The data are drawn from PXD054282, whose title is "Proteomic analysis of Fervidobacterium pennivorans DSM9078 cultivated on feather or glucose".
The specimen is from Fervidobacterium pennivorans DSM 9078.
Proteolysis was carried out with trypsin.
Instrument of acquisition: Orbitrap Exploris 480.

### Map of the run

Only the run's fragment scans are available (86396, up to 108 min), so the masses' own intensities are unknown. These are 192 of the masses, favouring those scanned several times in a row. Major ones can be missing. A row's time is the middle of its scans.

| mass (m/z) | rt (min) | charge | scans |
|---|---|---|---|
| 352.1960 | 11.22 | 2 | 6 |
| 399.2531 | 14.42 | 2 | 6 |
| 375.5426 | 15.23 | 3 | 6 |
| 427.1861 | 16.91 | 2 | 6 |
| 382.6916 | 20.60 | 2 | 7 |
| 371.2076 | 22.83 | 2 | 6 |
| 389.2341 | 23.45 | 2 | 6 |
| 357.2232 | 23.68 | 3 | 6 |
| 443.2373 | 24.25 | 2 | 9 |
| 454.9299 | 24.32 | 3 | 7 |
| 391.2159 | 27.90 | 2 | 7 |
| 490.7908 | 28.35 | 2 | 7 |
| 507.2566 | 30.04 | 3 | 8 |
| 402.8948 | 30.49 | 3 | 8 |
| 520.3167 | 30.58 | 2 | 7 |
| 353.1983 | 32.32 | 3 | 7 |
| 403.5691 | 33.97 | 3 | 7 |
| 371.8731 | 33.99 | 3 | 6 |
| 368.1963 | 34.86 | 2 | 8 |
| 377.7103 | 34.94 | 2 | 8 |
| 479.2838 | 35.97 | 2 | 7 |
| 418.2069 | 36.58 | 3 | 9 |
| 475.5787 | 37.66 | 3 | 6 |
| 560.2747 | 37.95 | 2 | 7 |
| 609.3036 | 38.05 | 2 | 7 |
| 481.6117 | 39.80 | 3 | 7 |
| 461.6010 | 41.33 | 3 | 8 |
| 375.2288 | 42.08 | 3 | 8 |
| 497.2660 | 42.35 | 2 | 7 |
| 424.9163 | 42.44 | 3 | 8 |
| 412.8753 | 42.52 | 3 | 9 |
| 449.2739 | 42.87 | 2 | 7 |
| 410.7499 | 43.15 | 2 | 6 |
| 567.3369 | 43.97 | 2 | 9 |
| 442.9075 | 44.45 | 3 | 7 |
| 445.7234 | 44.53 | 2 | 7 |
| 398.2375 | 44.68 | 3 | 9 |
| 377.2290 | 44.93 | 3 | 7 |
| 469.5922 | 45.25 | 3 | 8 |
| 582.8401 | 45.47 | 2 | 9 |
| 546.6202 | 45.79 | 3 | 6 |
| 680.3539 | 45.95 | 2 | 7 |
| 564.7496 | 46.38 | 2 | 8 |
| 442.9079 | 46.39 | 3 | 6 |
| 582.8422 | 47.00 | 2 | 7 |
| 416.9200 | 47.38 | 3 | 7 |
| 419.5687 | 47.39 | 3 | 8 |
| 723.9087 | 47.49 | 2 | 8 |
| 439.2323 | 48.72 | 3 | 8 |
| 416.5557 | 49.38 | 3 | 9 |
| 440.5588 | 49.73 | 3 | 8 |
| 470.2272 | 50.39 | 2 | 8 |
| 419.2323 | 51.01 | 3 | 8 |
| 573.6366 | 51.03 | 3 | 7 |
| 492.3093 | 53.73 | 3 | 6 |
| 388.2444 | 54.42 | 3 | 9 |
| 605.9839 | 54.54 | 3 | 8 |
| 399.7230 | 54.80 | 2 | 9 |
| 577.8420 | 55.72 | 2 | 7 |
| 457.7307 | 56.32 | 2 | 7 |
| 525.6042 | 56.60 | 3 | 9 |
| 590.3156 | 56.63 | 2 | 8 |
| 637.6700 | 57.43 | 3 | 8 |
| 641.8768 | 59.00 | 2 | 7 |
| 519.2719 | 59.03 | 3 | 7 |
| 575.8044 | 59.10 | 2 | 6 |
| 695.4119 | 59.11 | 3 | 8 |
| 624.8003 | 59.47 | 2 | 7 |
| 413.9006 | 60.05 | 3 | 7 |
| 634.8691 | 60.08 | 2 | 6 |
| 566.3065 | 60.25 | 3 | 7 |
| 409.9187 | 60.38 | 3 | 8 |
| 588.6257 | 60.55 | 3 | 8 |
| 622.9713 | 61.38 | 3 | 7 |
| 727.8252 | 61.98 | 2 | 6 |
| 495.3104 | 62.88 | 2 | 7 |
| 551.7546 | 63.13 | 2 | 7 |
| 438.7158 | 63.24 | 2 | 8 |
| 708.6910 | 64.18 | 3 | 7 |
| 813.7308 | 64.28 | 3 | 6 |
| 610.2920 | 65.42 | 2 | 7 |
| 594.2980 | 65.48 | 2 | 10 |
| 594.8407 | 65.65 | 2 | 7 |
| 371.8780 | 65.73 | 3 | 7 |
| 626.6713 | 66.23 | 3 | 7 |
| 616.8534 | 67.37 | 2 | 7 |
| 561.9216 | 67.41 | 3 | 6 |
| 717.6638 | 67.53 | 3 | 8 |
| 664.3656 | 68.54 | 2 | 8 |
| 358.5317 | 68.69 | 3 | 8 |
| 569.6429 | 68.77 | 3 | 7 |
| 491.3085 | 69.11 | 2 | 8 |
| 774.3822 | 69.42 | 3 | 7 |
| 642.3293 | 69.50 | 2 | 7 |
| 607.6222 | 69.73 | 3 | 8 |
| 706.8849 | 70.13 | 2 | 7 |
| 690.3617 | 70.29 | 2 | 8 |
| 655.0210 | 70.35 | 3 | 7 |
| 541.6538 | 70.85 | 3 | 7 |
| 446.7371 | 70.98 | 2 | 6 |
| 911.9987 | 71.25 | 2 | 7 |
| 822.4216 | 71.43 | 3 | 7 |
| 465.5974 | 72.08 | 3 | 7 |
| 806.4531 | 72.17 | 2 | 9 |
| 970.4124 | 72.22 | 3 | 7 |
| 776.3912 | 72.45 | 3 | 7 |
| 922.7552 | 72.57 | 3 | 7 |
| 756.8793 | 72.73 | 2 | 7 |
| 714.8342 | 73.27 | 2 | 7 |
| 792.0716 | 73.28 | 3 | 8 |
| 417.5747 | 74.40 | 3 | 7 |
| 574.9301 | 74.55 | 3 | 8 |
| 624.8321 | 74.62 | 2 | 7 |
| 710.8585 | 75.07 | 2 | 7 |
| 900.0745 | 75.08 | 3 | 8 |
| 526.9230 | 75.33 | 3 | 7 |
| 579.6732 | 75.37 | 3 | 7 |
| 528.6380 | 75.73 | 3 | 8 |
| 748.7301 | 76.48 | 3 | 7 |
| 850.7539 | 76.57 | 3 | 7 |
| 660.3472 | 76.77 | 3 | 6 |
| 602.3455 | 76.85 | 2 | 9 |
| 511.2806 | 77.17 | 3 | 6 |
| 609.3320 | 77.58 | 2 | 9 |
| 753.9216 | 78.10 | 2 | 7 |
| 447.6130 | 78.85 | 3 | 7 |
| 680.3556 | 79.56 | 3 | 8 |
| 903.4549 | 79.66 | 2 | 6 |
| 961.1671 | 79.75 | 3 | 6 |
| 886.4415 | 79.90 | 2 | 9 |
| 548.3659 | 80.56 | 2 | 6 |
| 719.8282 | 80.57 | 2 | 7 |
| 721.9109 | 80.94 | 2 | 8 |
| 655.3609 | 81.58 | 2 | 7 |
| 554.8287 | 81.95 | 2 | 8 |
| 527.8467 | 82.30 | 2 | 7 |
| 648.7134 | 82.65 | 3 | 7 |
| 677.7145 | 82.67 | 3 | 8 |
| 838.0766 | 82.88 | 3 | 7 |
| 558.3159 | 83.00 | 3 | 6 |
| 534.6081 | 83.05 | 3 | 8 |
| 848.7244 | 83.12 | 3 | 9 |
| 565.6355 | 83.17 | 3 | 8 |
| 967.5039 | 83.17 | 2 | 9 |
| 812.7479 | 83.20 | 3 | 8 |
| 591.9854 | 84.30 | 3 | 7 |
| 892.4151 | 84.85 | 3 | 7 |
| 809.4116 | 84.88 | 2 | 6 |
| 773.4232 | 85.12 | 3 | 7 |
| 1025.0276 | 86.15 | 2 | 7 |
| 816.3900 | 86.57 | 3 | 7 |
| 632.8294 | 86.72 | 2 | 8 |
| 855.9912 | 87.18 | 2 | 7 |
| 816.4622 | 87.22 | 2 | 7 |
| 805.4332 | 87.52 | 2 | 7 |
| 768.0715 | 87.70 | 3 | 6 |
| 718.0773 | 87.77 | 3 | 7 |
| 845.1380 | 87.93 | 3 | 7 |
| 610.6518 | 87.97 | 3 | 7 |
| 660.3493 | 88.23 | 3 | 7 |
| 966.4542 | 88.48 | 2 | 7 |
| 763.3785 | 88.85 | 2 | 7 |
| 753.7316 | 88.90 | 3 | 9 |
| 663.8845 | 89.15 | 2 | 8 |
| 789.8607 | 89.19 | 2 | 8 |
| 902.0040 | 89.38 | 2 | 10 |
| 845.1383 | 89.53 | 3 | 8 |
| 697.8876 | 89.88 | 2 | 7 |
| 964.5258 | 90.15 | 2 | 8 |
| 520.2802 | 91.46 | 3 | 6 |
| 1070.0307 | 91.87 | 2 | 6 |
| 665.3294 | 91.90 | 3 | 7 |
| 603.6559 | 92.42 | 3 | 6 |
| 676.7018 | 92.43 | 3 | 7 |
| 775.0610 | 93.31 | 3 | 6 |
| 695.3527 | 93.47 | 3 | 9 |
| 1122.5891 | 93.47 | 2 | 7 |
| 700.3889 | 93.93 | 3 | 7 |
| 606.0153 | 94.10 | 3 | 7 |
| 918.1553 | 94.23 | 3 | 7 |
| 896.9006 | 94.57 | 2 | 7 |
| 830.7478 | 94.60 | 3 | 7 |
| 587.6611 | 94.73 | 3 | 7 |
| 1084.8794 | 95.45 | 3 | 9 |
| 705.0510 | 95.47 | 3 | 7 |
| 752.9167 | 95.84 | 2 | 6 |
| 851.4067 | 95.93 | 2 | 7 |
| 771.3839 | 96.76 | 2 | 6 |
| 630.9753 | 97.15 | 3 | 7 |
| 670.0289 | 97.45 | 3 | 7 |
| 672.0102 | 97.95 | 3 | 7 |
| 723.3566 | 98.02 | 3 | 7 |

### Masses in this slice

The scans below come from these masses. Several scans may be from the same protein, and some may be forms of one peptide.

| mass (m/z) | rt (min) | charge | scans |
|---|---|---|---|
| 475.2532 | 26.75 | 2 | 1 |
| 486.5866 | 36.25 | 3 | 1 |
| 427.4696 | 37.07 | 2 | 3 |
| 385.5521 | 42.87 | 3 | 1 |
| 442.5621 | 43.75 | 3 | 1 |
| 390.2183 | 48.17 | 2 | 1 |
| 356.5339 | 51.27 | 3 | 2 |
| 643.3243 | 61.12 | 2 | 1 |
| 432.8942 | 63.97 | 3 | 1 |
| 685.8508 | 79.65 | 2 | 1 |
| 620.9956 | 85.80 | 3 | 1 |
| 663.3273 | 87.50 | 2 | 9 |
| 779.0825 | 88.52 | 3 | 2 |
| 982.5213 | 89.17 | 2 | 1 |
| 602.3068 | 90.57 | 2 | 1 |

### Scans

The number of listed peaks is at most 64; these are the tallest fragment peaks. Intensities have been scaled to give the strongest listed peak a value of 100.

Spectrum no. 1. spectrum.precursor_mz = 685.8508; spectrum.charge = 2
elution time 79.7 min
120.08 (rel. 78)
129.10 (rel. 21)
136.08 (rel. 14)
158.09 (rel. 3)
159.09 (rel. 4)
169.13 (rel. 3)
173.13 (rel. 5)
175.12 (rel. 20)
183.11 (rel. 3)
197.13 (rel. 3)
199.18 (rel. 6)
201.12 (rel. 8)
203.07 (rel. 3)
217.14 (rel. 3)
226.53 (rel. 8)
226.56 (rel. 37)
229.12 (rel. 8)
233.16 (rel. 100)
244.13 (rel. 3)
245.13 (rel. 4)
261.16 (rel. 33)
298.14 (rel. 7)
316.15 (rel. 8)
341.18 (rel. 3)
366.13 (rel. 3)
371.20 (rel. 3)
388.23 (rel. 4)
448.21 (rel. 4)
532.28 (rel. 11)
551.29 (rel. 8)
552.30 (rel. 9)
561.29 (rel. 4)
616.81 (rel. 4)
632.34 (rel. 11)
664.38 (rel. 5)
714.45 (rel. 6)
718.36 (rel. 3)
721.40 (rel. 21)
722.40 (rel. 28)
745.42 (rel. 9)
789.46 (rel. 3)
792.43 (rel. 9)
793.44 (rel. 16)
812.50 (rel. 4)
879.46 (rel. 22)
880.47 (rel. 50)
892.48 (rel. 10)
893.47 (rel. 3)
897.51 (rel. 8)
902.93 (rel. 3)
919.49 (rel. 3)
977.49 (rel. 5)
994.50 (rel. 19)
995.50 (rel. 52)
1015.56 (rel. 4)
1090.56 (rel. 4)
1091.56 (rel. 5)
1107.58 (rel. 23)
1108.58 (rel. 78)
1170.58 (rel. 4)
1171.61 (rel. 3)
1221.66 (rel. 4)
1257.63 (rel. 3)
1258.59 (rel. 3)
Peptide call: LSDYFLAISEGR
Est. probability: 0.99
Protein: Heme chaperone HemW (Ferpe_1894, H9UEK0)
Ion assignments: {"120.08": "immonium F", "175.12": "y1", "136.08": "immonium Y", "632.34": "y6", "892.48": "y8", "745.42": "y7", "201.12": "b2", "316.15": "b3", "298.14": "b3-18", "173.13": "a2", "1170.58": "y10", "448.21": "y4", "561.29": "y5", "366.13": "internal SDY", "158.09": "y1-17", "1257.63": "y11", "183.11": "b2-18"}
Likely also present: FILDSAGLYNVR (2+, m/z 684.37): b2 261.16, y3 388.23, y4 551.29, y5 664.38, y6 721.40, y7 792.43, y8 879.46, y9 994.50, y10 1107.58

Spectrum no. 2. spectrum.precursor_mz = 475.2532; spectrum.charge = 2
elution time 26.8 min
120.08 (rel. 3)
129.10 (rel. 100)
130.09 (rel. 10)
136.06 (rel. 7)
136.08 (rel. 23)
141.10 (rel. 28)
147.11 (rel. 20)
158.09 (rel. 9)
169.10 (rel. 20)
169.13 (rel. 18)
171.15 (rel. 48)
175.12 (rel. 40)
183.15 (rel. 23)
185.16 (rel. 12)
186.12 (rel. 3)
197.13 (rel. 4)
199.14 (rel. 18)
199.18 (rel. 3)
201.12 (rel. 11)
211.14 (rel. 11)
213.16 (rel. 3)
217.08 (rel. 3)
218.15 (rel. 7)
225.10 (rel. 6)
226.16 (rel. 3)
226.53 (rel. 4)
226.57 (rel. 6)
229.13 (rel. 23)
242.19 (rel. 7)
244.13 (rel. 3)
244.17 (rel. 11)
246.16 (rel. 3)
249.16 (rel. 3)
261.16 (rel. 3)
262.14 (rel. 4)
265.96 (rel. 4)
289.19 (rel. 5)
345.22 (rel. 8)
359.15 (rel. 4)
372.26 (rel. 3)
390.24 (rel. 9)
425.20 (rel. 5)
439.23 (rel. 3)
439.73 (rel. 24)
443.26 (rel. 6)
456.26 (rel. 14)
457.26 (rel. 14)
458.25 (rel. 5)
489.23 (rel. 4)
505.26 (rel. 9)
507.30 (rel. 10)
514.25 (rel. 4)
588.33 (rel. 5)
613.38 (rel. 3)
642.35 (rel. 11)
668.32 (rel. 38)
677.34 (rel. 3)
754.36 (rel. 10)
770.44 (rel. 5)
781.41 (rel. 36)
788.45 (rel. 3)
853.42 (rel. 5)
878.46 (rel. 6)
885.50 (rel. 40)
Peptide call: APLYDTAAK
Est. probability: 0.99
Protein: 5'-nucleotidase SurE (surE, H9UCY3)
Ion assignments: {"129.10": "y1-18", "668.32": "y6", "781.41": "y7", "141.10": "a2", "439.73": "y8^2+", "136.08": "immonium Y", "169.10": "b2", "147.11": "y1", "201.12": "y2-17", "130.09": "y1-17", "390.24": "y4", "505.26": "y5", "218.15": "y2", "878.46": "y8", "289.19": "y3", "489.23": "internal PLYD", "359.15": "internal DTAA", "244.13": "y5-18^2+"}

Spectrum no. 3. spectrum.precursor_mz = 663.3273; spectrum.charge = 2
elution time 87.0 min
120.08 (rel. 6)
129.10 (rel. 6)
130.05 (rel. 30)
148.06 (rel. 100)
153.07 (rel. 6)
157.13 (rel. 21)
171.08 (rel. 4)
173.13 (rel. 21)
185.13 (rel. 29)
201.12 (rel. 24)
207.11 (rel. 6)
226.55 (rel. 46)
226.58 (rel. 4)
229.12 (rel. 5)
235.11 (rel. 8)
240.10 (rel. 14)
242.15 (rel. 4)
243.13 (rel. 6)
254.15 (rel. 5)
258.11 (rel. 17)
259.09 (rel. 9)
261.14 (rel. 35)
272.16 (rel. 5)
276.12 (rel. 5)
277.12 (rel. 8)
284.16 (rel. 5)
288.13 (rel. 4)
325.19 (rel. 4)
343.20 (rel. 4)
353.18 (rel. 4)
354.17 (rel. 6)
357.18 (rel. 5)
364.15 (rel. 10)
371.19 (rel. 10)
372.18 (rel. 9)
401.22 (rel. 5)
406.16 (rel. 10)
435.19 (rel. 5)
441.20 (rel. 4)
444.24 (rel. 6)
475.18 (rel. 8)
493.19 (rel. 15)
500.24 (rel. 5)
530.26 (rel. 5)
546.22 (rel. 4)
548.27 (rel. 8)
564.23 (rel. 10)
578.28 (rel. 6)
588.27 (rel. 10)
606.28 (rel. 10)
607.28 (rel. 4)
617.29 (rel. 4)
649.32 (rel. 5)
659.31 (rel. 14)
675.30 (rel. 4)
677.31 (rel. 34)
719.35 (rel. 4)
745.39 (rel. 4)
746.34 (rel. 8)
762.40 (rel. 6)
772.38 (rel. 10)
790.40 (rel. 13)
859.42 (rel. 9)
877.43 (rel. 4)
Peptide call: none found

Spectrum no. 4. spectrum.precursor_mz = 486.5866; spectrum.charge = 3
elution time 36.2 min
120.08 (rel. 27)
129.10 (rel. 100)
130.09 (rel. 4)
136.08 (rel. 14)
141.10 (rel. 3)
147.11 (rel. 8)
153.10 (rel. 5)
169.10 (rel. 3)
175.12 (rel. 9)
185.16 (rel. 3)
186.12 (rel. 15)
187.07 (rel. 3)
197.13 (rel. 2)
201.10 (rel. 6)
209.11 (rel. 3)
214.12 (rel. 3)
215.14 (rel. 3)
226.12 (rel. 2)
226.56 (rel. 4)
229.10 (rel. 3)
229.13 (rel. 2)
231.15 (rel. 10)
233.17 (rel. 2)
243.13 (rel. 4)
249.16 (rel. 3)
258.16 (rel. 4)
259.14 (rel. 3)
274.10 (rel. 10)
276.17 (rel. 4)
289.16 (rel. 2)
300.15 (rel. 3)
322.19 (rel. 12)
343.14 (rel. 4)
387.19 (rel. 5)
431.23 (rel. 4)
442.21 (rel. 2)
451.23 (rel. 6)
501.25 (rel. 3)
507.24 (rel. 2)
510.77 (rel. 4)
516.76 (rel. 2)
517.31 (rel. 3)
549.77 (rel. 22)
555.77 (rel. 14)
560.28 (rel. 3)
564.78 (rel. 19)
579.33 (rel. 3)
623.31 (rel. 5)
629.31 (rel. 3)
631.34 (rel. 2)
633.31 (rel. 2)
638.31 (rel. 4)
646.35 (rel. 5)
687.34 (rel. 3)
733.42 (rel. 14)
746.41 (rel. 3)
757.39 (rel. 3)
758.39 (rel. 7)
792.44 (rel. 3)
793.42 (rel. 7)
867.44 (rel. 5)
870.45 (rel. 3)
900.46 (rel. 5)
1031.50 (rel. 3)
Peptide call: unidentified

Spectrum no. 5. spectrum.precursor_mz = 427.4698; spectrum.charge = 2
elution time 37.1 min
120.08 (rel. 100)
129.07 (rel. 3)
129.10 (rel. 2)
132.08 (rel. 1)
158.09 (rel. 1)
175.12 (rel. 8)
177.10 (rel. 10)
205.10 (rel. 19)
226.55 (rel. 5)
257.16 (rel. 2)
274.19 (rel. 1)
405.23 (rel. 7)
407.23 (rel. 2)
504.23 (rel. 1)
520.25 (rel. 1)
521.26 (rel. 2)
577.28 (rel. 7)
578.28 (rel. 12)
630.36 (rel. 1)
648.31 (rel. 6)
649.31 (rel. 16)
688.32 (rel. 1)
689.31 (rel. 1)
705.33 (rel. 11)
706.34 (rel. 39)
Peptide call: not identified

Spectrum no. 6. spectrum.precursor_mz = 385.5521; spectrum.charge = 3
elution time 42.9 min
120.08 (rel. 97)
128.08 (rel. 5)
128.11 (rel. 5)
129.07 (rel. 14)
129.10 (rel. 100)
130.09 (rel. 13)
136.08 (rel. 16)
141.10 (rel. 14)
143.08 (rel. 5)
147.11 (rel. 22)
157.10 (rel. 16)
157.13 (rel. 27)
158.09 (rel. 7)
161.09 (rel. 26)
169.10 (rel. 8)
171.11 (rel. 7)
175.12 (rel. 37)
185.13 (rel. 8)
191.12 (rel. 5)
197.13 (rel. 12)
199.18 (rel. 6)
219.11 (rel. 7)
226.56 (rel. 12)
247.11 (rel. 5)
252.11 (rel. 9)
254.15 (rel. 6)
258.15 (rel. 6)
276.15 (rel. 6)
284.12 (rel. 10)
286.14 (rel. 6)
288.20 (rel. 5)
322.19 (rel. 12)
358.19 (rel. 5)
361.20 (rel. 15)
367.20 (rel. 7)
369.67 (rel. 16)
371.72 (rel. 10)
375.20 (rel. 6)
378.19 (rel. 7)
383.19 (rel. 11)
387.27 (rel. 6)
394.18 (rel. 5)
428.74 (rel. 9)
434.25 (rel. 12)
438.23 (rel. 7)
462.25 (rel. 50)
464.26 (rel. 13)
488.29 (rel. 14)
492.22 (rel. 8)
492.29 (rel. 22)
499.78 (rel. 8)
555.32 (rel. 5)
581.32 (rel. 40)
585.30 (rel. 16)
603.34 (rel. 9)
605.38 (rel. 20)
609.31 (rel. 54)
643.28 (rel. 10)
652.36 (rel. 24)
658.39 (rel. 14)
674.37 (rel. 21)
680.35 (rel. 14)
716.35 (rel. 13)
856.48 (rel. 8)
Peptide call: GVAAGGHIGFLR
Est. probability: 0.99
Protein: Heme chaperone HemW (Ferpe_1894, H9UEK0)
Ion assignments: {"129.10": "a2", "120.08": "immonium F", "175.12": "y1", "492.29": "y4", "605.38": "y5", "157.10": "b2", "464.26": "y9^2+", "371.72": "y6^2+", "428.74": "y8^2+", "252.11": "internal GGH", "856.48": "y8", "499.78": "y10^2+", "158.09": "y1-17", "288.20": "y2"}

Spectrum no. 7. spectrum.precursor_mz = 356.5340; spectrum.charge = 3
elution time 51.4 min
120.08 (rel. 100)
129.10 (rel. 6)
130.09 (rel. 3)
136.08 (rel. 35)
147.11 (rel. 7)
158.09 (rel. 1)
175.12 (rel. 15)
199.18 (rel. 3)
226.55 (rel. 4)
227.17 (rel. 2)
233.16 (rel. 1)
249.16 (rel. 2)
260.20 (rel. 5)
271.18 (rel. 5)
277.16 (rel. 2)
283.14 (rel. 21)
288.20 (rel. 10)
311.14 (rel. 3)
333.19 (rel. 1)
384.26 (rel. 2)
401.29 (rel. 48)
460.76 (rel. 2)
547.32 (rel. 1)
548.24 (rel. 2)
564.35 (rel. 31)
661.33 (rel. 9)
Peptide call: FLREFDLK
Est. probability: 0.75
Protein: 5'-nucleotidase SurE (surE, H9UCY3), if the peptide is right
Ion assignments: {"120.08": "immonium F", "147.11": "y1", "129.10": "y1-18", "260.20": "y2", "130.09": "y1-17", "548.24": "internal REFD", "460.76": "y7^2+", "233.16": "a2"}

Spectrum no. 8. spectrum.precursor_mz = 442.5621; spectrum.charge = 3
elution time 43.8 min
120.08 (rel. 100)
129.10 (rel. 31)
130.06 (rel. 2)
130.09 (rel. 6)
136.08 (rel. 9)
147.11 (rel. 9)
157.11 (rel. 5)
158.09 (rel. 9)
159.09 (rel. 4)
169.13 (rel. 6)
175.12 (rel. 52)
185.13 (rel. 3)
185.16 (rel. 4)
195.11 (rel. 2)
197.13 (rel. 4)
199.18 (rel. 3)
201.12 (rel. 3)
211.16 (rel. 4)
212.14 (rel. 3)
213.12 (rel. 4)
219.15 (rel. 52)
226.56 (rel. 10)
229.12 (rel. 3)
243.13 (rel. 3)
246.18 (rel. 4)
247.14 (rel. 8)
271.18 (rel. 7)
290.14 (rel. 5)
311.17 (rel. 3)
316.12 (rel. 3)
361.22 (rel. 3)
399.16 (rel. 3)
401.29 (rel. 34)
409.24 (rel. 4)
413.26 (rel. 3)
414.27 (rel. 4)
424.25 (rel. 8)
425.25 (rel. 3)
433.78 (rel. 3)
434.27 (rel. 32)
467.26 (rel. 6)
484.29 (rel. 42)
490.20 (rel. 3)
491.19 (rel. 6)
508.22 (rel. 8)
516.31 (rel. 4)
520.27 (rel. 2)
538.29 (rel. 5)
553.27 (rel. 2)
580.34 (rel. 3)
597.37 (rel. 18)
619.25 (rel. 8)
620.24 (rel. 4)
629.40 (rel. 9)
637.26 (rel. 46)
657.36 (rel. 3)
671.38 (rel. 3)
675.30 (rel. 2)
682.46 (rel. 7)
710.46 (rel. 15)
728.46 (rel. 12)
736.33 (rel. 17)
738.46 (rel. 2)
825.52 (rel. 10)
Peptide call: TKWGSDLEYVK
Est. probability: 0.60
Close rivals: TKWGSDIEYVK (0.30)
Protein: Heme chaperone HemW (Ferpe_1894, H9UEK0)
Ion assignments for the first candidate: {"129.10": "y1-18", "147.11": "y1", "136.08": "immonium Y", "130.09": "y1-17", "538.29": "y4", "159.09": "immonium W", "213.12": "b2-17", "246.18": "y2", "409.24": "y3", "212.14": "b2-18", "675.30": "b6", "520.27": "y4-18"}
Likely also present: RVLDILR (2+, m/z 442.79): y1 175.12, y3 401.29, b4 484.29, y4 516.31, b5 597.37, y5 629.40, b6 710.46, y6 728.46

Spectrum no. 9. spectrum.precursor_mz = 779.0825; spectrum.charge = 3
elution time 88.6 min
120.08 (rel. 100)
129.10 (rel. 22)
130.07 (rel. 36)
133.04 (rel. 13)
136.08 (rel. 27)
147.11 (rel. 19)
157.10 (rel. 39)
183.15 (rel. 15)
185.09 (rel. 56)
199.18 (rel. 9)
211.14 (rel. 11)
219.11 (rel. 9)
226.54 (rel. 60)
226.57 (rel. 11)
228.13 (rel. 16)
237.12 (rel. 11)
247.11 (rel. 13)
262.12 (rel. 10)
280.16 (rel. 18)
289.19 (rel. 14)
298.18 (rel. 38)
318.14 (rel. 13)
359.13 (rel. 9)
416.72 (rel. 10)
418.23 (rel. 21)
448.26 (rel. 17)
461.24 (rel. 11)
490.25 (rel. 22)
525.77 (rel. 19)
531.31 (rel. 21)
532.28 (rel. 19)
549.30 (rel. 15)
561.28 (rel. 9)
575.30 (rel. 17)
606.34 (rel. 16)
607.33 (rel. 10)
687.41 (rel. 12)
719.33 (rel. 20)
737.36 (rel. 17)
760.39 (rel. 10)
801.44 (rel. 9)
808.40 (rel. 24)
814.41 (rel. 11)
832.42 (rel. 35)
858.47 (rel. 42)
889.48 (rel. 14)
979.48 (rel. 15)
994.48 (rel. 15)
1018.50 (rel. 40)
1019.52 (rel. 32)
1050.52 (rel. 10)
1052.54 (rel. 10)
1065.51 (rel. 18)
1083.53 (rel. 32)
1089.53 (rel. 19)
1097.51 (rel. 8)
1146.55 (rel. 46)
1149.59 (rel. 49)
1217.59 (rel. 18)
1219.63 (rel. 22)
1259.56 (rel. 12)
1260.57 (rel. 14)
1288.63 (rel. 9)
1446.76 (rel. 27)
Peptide call: YTALNINVPSIPYEEIKGWK
Est. probability: 0.90
Protein: 5'-nucleotidase SurE (surE, H9UCY3)
Ion assignments: {"1149.59": "y9", "136.08": "immonium Y", "1446.76": "b13", "129.10": "y1-18", "147.11": "y1", "575.30": "y9^2+", "889.48": "b8", "318.14": "b3-18", "247.11": "b2-18", "237.12": "a2", "1052.54": "y8"}

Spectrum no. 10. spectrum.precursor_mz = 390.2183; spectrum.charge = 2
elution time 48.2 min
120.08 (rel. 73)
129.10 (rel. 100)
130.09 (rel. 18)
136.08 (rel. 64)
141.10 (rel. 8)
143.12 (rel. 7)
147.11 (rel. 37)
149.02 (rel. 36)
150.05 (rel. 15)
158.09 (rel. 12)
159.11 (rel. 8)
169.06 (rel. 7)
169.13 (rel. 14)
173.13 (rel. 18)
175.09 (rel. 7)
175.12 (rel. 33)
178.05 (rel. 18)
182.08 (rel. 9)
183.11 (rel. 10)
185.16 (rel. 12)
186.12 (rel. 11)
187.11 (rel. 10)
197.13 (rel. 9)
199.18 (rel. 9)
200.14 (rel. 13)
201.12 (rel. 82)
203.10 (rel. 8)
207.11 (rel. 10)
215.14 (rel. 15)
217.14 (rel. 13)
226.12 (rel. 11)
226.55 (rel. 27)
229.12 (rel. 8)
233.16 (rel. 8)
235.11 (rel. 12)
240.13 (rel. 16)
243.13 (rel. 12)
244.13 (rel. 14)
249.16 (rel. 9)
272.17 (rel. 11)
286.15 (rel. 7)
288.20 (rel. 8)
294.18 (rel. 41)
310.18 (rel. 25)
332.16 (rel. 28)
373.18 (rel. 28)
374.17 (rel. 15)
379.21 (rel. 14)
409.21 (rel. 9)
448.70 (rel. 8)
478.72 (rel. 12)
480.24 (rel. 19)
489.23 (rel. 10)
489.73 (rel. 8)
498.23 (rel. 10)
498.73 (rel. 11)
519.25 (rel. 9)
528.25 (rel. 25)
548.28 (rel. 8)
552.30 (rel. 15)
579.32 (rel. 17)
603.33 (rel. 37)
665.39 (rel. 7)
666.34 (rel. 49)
Peptide call: ISVADFK
Est. probability: 0.99
Protein: 5'-nucleotidase SurE (surE, H9UCY3)
Ion assignments: {"129.10": "y1-18", "201.12": "b2", "120.08": "immonium F", "666.34": "y6", "294.18": "y2", "147.11": "y1", "480.24": "y4", "173.13": "a2", "130.09": "y1-17", "579.32": "y5", "183.11": "b2-18", "409.21": "y3"}

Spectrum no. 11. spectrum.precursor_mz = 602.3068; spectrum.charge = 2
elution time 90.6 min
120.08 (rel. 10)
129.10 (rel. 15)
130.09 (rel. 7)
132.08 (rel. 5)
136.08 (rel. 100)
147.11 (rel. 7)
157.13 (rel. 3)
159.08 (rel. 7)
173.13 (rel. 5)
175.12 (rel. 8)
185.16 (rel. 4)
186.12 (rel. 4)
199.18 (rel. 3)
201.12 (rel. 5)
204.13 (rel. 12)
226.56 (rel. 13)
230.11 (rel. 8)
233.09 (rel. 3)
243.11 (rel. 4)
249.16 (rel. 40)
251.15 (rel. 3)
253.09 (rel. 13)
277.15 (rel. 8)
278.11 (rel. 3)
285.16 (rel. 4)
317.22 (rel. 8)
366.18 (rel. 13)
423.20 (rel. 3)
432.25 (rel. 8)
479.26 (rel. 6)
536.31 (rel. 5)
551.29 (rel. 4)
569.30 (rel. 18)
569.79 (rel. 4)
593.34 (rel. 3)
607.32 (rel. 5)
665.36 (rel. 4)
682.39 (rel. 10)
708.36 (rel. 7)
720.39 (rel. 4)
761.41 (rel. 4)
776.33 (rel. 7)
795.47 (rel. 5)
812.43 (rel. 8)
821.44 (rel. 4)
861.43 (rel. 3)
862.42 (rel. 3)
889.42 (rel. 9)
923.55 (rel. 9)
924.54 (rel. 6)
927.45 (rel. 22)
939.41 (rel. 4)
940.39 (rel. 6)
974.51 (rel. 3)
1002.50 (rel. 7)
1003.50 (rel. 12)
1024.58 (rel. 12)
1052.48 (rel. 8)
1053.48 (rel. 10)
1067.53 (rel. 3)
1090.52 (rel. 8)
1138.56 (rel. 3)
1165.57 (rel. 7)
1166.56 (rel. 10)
Peptide call: LYDFETFLR
Est. probability: 0.99
Protein: Heme chaperone HemW (Ferpe_1894, H9UEK0)
Ion assignments: {"136.08": "immonium Y", "249.16": "a2", "927.45": "y7", "120.08": "immonium F", "1090.52": "y8", "812.43": "y6", "175.12": "y1", "277.15": "b2", "536.31": "y4", "665.36": "y5"}

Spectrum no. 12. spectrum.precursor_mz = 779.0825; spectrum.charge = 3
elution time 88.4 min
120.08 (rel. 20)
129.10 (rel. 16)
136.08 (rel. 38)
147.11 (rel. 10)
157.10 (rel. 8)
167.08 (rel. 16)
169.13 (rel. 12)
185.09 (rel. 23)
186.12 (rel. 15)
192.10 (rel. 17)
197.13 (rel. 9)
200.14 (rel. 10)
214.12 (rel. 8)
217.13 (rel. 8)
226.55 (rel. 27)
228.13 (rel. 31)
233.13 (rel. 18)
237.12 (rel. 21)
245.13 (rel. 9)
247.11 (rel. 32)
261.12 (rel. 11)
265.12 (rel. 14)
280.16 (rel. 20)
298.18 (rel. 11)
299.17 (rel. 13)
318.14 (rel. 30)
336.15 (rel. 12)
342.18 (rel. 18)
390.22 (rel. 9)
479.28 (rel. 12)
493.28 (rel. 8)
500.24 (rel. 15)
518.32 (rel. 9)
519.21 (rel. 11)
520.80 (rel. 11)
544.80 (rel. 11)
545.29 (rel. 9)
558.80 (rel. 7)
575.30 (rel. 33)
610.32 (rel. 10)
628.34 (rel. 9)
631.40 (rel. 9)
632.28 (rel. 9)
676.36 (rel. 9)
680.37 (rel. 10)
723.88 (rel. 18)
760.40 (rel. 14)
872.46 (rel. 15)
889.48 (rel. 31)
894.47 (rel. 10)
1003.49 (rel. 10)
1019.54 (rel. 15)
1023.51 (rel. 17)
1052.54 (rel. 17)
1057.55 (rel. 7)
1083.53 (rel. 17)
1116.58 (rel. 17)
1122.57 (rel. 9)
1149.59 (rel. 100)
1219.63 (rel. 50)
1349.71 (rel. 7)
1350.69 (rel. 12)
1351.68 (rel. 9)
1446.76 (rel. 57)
Same precursor as scan 9 and at about the same time. Recurring here: scan 9's b8, b13, y1, y8, y9 and y9^2+.
Peptide call: YTALNINVPSIPYEEIKGWK
Est. probability: 0.99
Protein: 5'-nucleotidase SurE (surE, H9UCY3)
Ion assignments: {"1149.59": "y9", "1446.76": "b13", "136.08": "immonium Y", "575.30": "y9^2+", "247.11": "b2-18", "228.13": "internal LN", "889.48": "b8", "318.14": "b3-18", "185.09": "internal PS", "237.12": "a2", "280.16": "internal PSI-18", "342.18": "internal NIN", "723.88": "y12^2+", "233.13": "internal PY-28", "1052.54": "y8", "167.08": "internal PS-18", "129.10": "y1-18", "186.12": "internal KG", "265.12": "b2", "299.17": "internal ALN", "169.13": "internal VP-28", "336.15": "b3", "261.12": "internal PY", "298.18": "internal PSI", "519.21": "internal PYEE", "147.11": "y1", "200.14": "internal LN-28", "197.13": "internal VP", "676.36": "b6", "631.40": "y5", "214.12": "internal NV", "157.10": "internal PS-28", "1349.71": "y11"}

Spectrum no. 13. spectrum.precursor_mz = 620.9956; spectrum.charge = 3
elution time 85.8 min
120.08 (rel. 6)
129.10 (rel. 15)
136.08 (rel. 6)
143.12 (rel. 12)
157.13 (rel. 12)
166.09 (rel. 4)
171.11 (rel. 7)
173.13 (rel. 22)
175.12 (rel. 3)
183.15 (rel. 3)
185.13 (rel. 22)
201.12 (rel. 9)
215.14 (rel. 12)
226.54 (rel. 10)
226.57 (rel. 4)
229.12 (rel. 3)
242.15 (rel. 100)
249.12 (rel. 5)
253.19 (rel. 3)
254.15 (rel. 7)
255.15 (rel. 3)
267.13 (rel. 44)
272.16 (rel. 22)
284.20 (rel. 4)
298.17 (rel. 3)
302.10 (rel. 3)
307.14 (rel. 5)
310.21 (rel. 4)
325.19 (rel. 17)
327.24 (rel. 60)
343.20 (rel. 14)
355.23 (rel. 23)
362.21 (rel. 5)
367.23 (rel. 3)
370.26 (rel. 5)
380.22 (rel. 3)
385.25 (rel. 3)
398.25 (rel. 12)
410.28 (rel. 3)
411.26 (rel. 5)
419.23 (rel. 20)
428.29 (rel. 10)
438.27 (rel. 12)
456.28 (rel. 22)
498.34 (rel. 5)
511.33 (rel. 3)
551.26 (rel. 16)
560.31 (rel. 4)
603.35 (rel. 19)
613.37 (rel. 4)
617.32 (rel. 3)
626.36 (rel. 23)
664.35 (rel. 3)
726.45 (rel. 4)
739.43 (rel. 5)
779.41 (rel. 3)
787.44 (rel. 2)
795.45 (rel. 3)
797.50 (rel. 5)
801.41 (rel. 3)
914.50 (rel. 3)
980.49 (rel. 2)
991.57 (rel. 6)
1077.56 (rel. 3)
Peptide call: SLQEGLGVYIHIPFC[Carbamidomethyl]K
Est. probability: 0.90
Protein: Heme chaperone HemW (Ferpe_1894, H9UEK0)
Ion assignments: {"173.13": "a2", "551.26": "y4", "129.10": "y1-18", "201.12": "b2", "136.08": "immonium Y", "120.08": "immonium F", "307.14": "y2", "801.41": "y6", "664.35": "y5", "617.32": "y10^2+", "1077.56": "y8", "914.50": "y7"}

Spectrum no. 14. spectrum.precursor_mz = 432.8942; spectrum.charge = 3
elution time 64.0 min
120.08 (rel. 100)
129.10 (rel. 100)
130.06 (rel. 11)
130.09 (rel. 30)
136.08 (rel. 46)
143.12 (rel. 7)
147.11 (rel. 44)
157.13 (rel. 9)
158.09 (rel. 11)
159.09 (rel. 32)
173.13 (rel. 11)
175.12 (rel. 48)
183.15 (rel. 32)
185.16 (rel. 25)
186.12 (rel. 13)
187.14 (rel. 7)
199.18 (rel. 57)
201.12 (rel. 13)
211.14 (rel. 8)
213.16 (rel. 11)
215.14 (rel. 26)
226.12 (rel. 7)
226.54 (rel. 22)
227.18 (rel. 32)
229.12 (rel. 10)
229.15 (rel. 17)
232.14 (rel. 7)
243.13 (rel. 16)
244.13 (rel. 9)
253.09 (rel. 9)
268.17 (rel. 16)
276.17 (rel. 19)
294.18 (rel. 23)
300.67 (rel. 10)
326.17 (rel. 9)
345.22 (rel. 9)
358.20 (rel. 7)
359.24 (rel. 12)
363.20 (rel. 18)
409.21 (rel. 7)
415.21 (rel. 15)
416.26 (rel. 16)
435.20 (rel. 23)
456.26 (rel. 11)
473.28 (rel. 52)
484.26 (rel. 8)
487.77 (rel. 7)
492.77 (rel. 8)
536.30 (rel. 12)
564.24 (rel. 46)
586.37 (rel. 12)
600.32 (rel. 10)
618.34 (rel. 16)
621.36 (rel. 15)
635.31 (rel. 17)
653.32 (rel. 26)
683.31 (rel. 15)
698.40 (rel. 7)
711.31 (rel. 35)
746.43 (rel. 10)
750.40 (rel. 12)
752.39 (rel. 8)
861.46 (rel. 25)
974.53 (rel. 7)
Peptide call: RYDEFLNALR
Est. probability: 0.99
Protein: Heme chaperone HemW (Ferpe_1894, H9UEK0)
Ion assignments: {"120.08": "immonium F", "473.28": "y4", "175.12": "y1", "564.24": "b4", "136.08": "immonium Y", "711.31": "b5", "435.20": "b3", "683.31": "a5", "586.37": "y5", "359.24": "y3", "456.26": "y4-17", "158.09": "y1-17"}

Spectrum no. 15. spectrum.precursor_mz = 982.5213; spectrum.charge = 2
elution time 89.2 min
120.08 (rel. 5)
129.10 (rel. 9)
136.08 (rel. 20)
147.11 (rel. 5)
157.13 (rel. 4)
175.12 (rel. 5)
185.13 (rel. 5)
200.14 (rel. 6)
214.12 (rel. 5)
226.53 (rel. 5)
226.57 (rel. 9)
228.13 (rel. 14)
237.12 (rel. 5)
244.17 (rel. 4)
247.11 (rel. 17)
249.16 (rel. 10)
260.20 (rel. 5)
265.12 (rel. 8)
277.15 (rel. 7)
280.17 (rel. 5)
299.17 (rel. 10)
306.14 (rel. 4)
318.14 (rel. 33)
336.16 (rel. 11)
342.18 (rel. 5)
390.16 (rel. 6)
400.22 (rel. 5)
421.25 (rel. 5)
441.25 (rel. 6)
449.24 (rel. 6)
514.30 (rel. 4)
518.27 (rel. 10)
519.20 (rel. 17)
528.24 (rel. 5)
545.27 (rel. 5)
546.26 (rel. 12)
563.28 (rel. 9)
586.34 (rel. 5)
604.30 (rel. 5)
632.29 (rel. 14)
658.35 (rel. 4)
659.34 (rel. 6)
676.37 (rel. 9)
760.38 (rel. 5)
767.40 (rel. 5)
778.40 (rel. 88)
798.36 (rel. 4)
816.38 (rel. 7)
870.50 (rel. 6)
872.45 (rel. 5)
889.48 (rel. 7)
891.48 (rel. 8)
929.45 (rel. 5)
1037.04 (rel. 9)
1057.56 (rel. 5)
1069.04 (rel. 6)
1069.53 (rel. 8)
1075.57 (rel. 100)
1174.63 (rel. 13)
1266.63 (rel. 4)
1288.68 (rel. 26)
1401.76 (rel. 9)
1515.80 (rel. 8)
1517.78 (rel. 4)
Compared with scan 9, this peptide measures about 371.20 Da lighter. Shared peaks include that scan's b8 and y1. Moved by the same mass: scan 9's y9 to 778.40 (y6 here).
Peptide call: YTALNINVPSIPYEEIK
Est. probability: 0.99
Protein: 5'-nucleotidase SurE (surE, H9UCY3)
Ion assignments: {"1075.57": "y9", "778.40": "y6", "318.14": "b3-18", "1288.68": "y11", "136.08": "immonium Y", "247.11": "b2-18", "632.29": "internal PYEEI", "228.13": "internal LN", "1174.63": "y10", "546.26": "b5-17", "336.16": "b3", "299.17": "internal ALN", "563.28": "b5", "129.10": "y1-18", "676.37": "b6", "1401.76": "y12", "1515.80": "y13", "265.12": "b2", "891.48": "y7", "889.48": "b8", "200.14": "internal LN-28", "659.34": "b6-17", "441.25": "internal NINV", "390.16": "internal PYE", "449.24": "b4", "185.13": "internal AL", "342.18": "internal NIN", "237.12": "a2", "545.27": "b5-18", "400.22": "internal TALN", "421.25": "a4", "760.38": "y6-18", "147.11": "y1", "872.45": "b8-17", "260.20": "y2", "1057.56": "y9-18", "214.12": "internal NV", "157.13": "internal AL-28", "658.35": "b6-18"}

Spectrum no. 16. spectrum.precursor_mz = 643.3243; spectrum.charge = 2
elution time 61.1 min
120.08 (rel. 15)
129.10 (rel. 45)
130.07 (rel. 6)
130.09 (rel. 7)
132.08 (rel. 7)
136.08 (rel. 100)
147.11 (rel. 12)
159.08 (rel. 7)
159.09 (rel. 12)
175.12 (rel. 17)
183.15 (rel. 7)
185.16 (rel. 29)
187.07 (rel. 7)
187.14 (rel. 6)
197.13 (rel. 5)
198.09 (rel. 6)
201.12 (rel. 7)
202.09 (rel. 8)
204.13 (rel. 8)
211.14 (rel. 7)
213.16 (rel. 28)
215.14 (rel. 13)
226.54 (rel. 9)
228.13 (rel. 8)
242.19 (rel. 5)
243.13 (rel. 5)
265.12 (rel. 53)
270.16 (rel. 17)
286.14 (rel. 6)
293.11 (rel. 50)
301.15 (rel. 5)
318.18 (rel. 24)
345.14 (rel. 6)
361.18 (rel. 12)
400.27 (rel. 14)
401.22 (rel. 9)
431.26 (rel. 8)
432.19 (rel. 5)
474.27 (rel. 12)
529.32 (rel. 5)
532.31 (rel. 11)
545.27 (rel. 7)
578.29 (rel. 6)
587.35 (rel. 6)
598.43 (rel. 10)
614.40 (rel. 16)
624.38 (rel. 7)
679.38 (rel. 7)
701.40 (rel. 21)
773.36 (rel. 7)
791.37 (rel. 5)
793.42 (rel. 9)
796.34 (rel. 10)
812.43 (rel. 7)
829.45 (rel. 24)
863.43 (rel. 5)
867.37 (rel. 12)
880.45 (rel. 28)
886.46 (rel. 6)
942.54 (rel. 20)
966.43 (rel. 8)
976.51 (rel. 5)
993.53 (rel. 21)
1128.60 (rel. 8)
Peptide call: YEISNFTINGK
Est. probability: 0.99
Protein: Heme chaperone HemW (Ferpe_1894, H9UEK0)
Ion assignments: {"136.08": "immonium Y", "265.12": "a2", "293.11": "b2", "129.10": "y1-18", "880.45": "y8", "318.18": "y3", "993.53": "y9", "120.08": "immonium F", "215.14": "internal TI", "147.11": "y1", "532.31": "y5", "793.42": "y7", "431.26": "y4", "228.13": "internal IN", "204.13": "y2", "679.38": "y6", "201.12": "internal IS", "130.09": "y1-17", "187.14": "internal TI-28", "197.13": "internal TI-18", "301.15": "y3-17", "243.13": "internal EI", "863.43": "y8-17", "976.51": "y9-17"}
Likely also present: ASGELQNILGER (2+, m/z 643.84): b2 159.08, y1 175.12, b4 345.14, y3 361.18, y4 474.27, y5 587.35, y6 701.40, y7 829.45, y8 942.54, y10 1128.60

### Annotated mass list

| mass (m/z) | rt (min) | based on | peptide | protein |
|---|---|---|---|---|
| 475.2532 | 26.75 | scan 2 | APLYDTAAK | surE |
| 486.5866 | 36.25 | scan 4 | unknown | - |
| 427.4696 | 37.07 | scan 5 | unknown | - |
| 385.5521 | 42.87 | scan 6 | GVAAGGHIGFLR | Heme chaperone HemW (H9UEK0) |
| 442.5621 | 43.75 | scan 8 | TKWGSDLEYVK (I or L uncertain) | Heme chaperone HemW (H9UEK0) |
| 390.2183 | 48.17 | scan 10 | ISVADFK | surE |
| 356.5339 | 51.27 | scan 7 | FLREFDLK (uncertain) | surE, if the peptide is right |
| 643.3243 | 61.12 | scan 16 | YEISNFTINGK | Heme chaperone HemW (H9UEK0) |
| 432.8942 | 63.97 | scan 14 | RYDEFLNALR | Heme chaperone HemW (H9UEK0) |
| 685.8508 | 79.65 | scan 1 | LSDYFLAISEGR | Heme chaperone HemW (H9UEK0) |
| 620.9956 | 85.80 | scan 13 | SLQEGLGVYIHIPFC[Carbamidomethyl]K | Heme chaperone HemW (H9UEK0) |
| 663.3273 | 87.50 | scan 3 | unknown | - |
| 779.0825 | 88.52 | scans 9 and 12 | YTALNINVPSIPYEEIKGWK | surE |
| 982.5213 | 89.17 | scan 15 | YTALNINVPSIPYEEIK | surE |
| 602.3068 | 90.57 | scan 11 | LYDFETFLR | Heme chaperone HemW (H9UEK0) |

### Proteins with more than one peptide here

- Scans 1, 6, 8, 11, 13, 14 and 16: 7 peptides of Heme chaperone HemW (Ferpe_1894, H9UEK0). These scans cover residues 5-20, 137-145, 214-223, 230-240, 258-269, 276-287 and 312-322 of its 372 residues.
- Scans 2, 9, 10, 12 and 15: 4 peptides of 5'-nucleotidase SurE (surE, H9UCY3). These scans cover residues 129-144 and 161-180 of its 259 residues. Scan 7 may belong here too.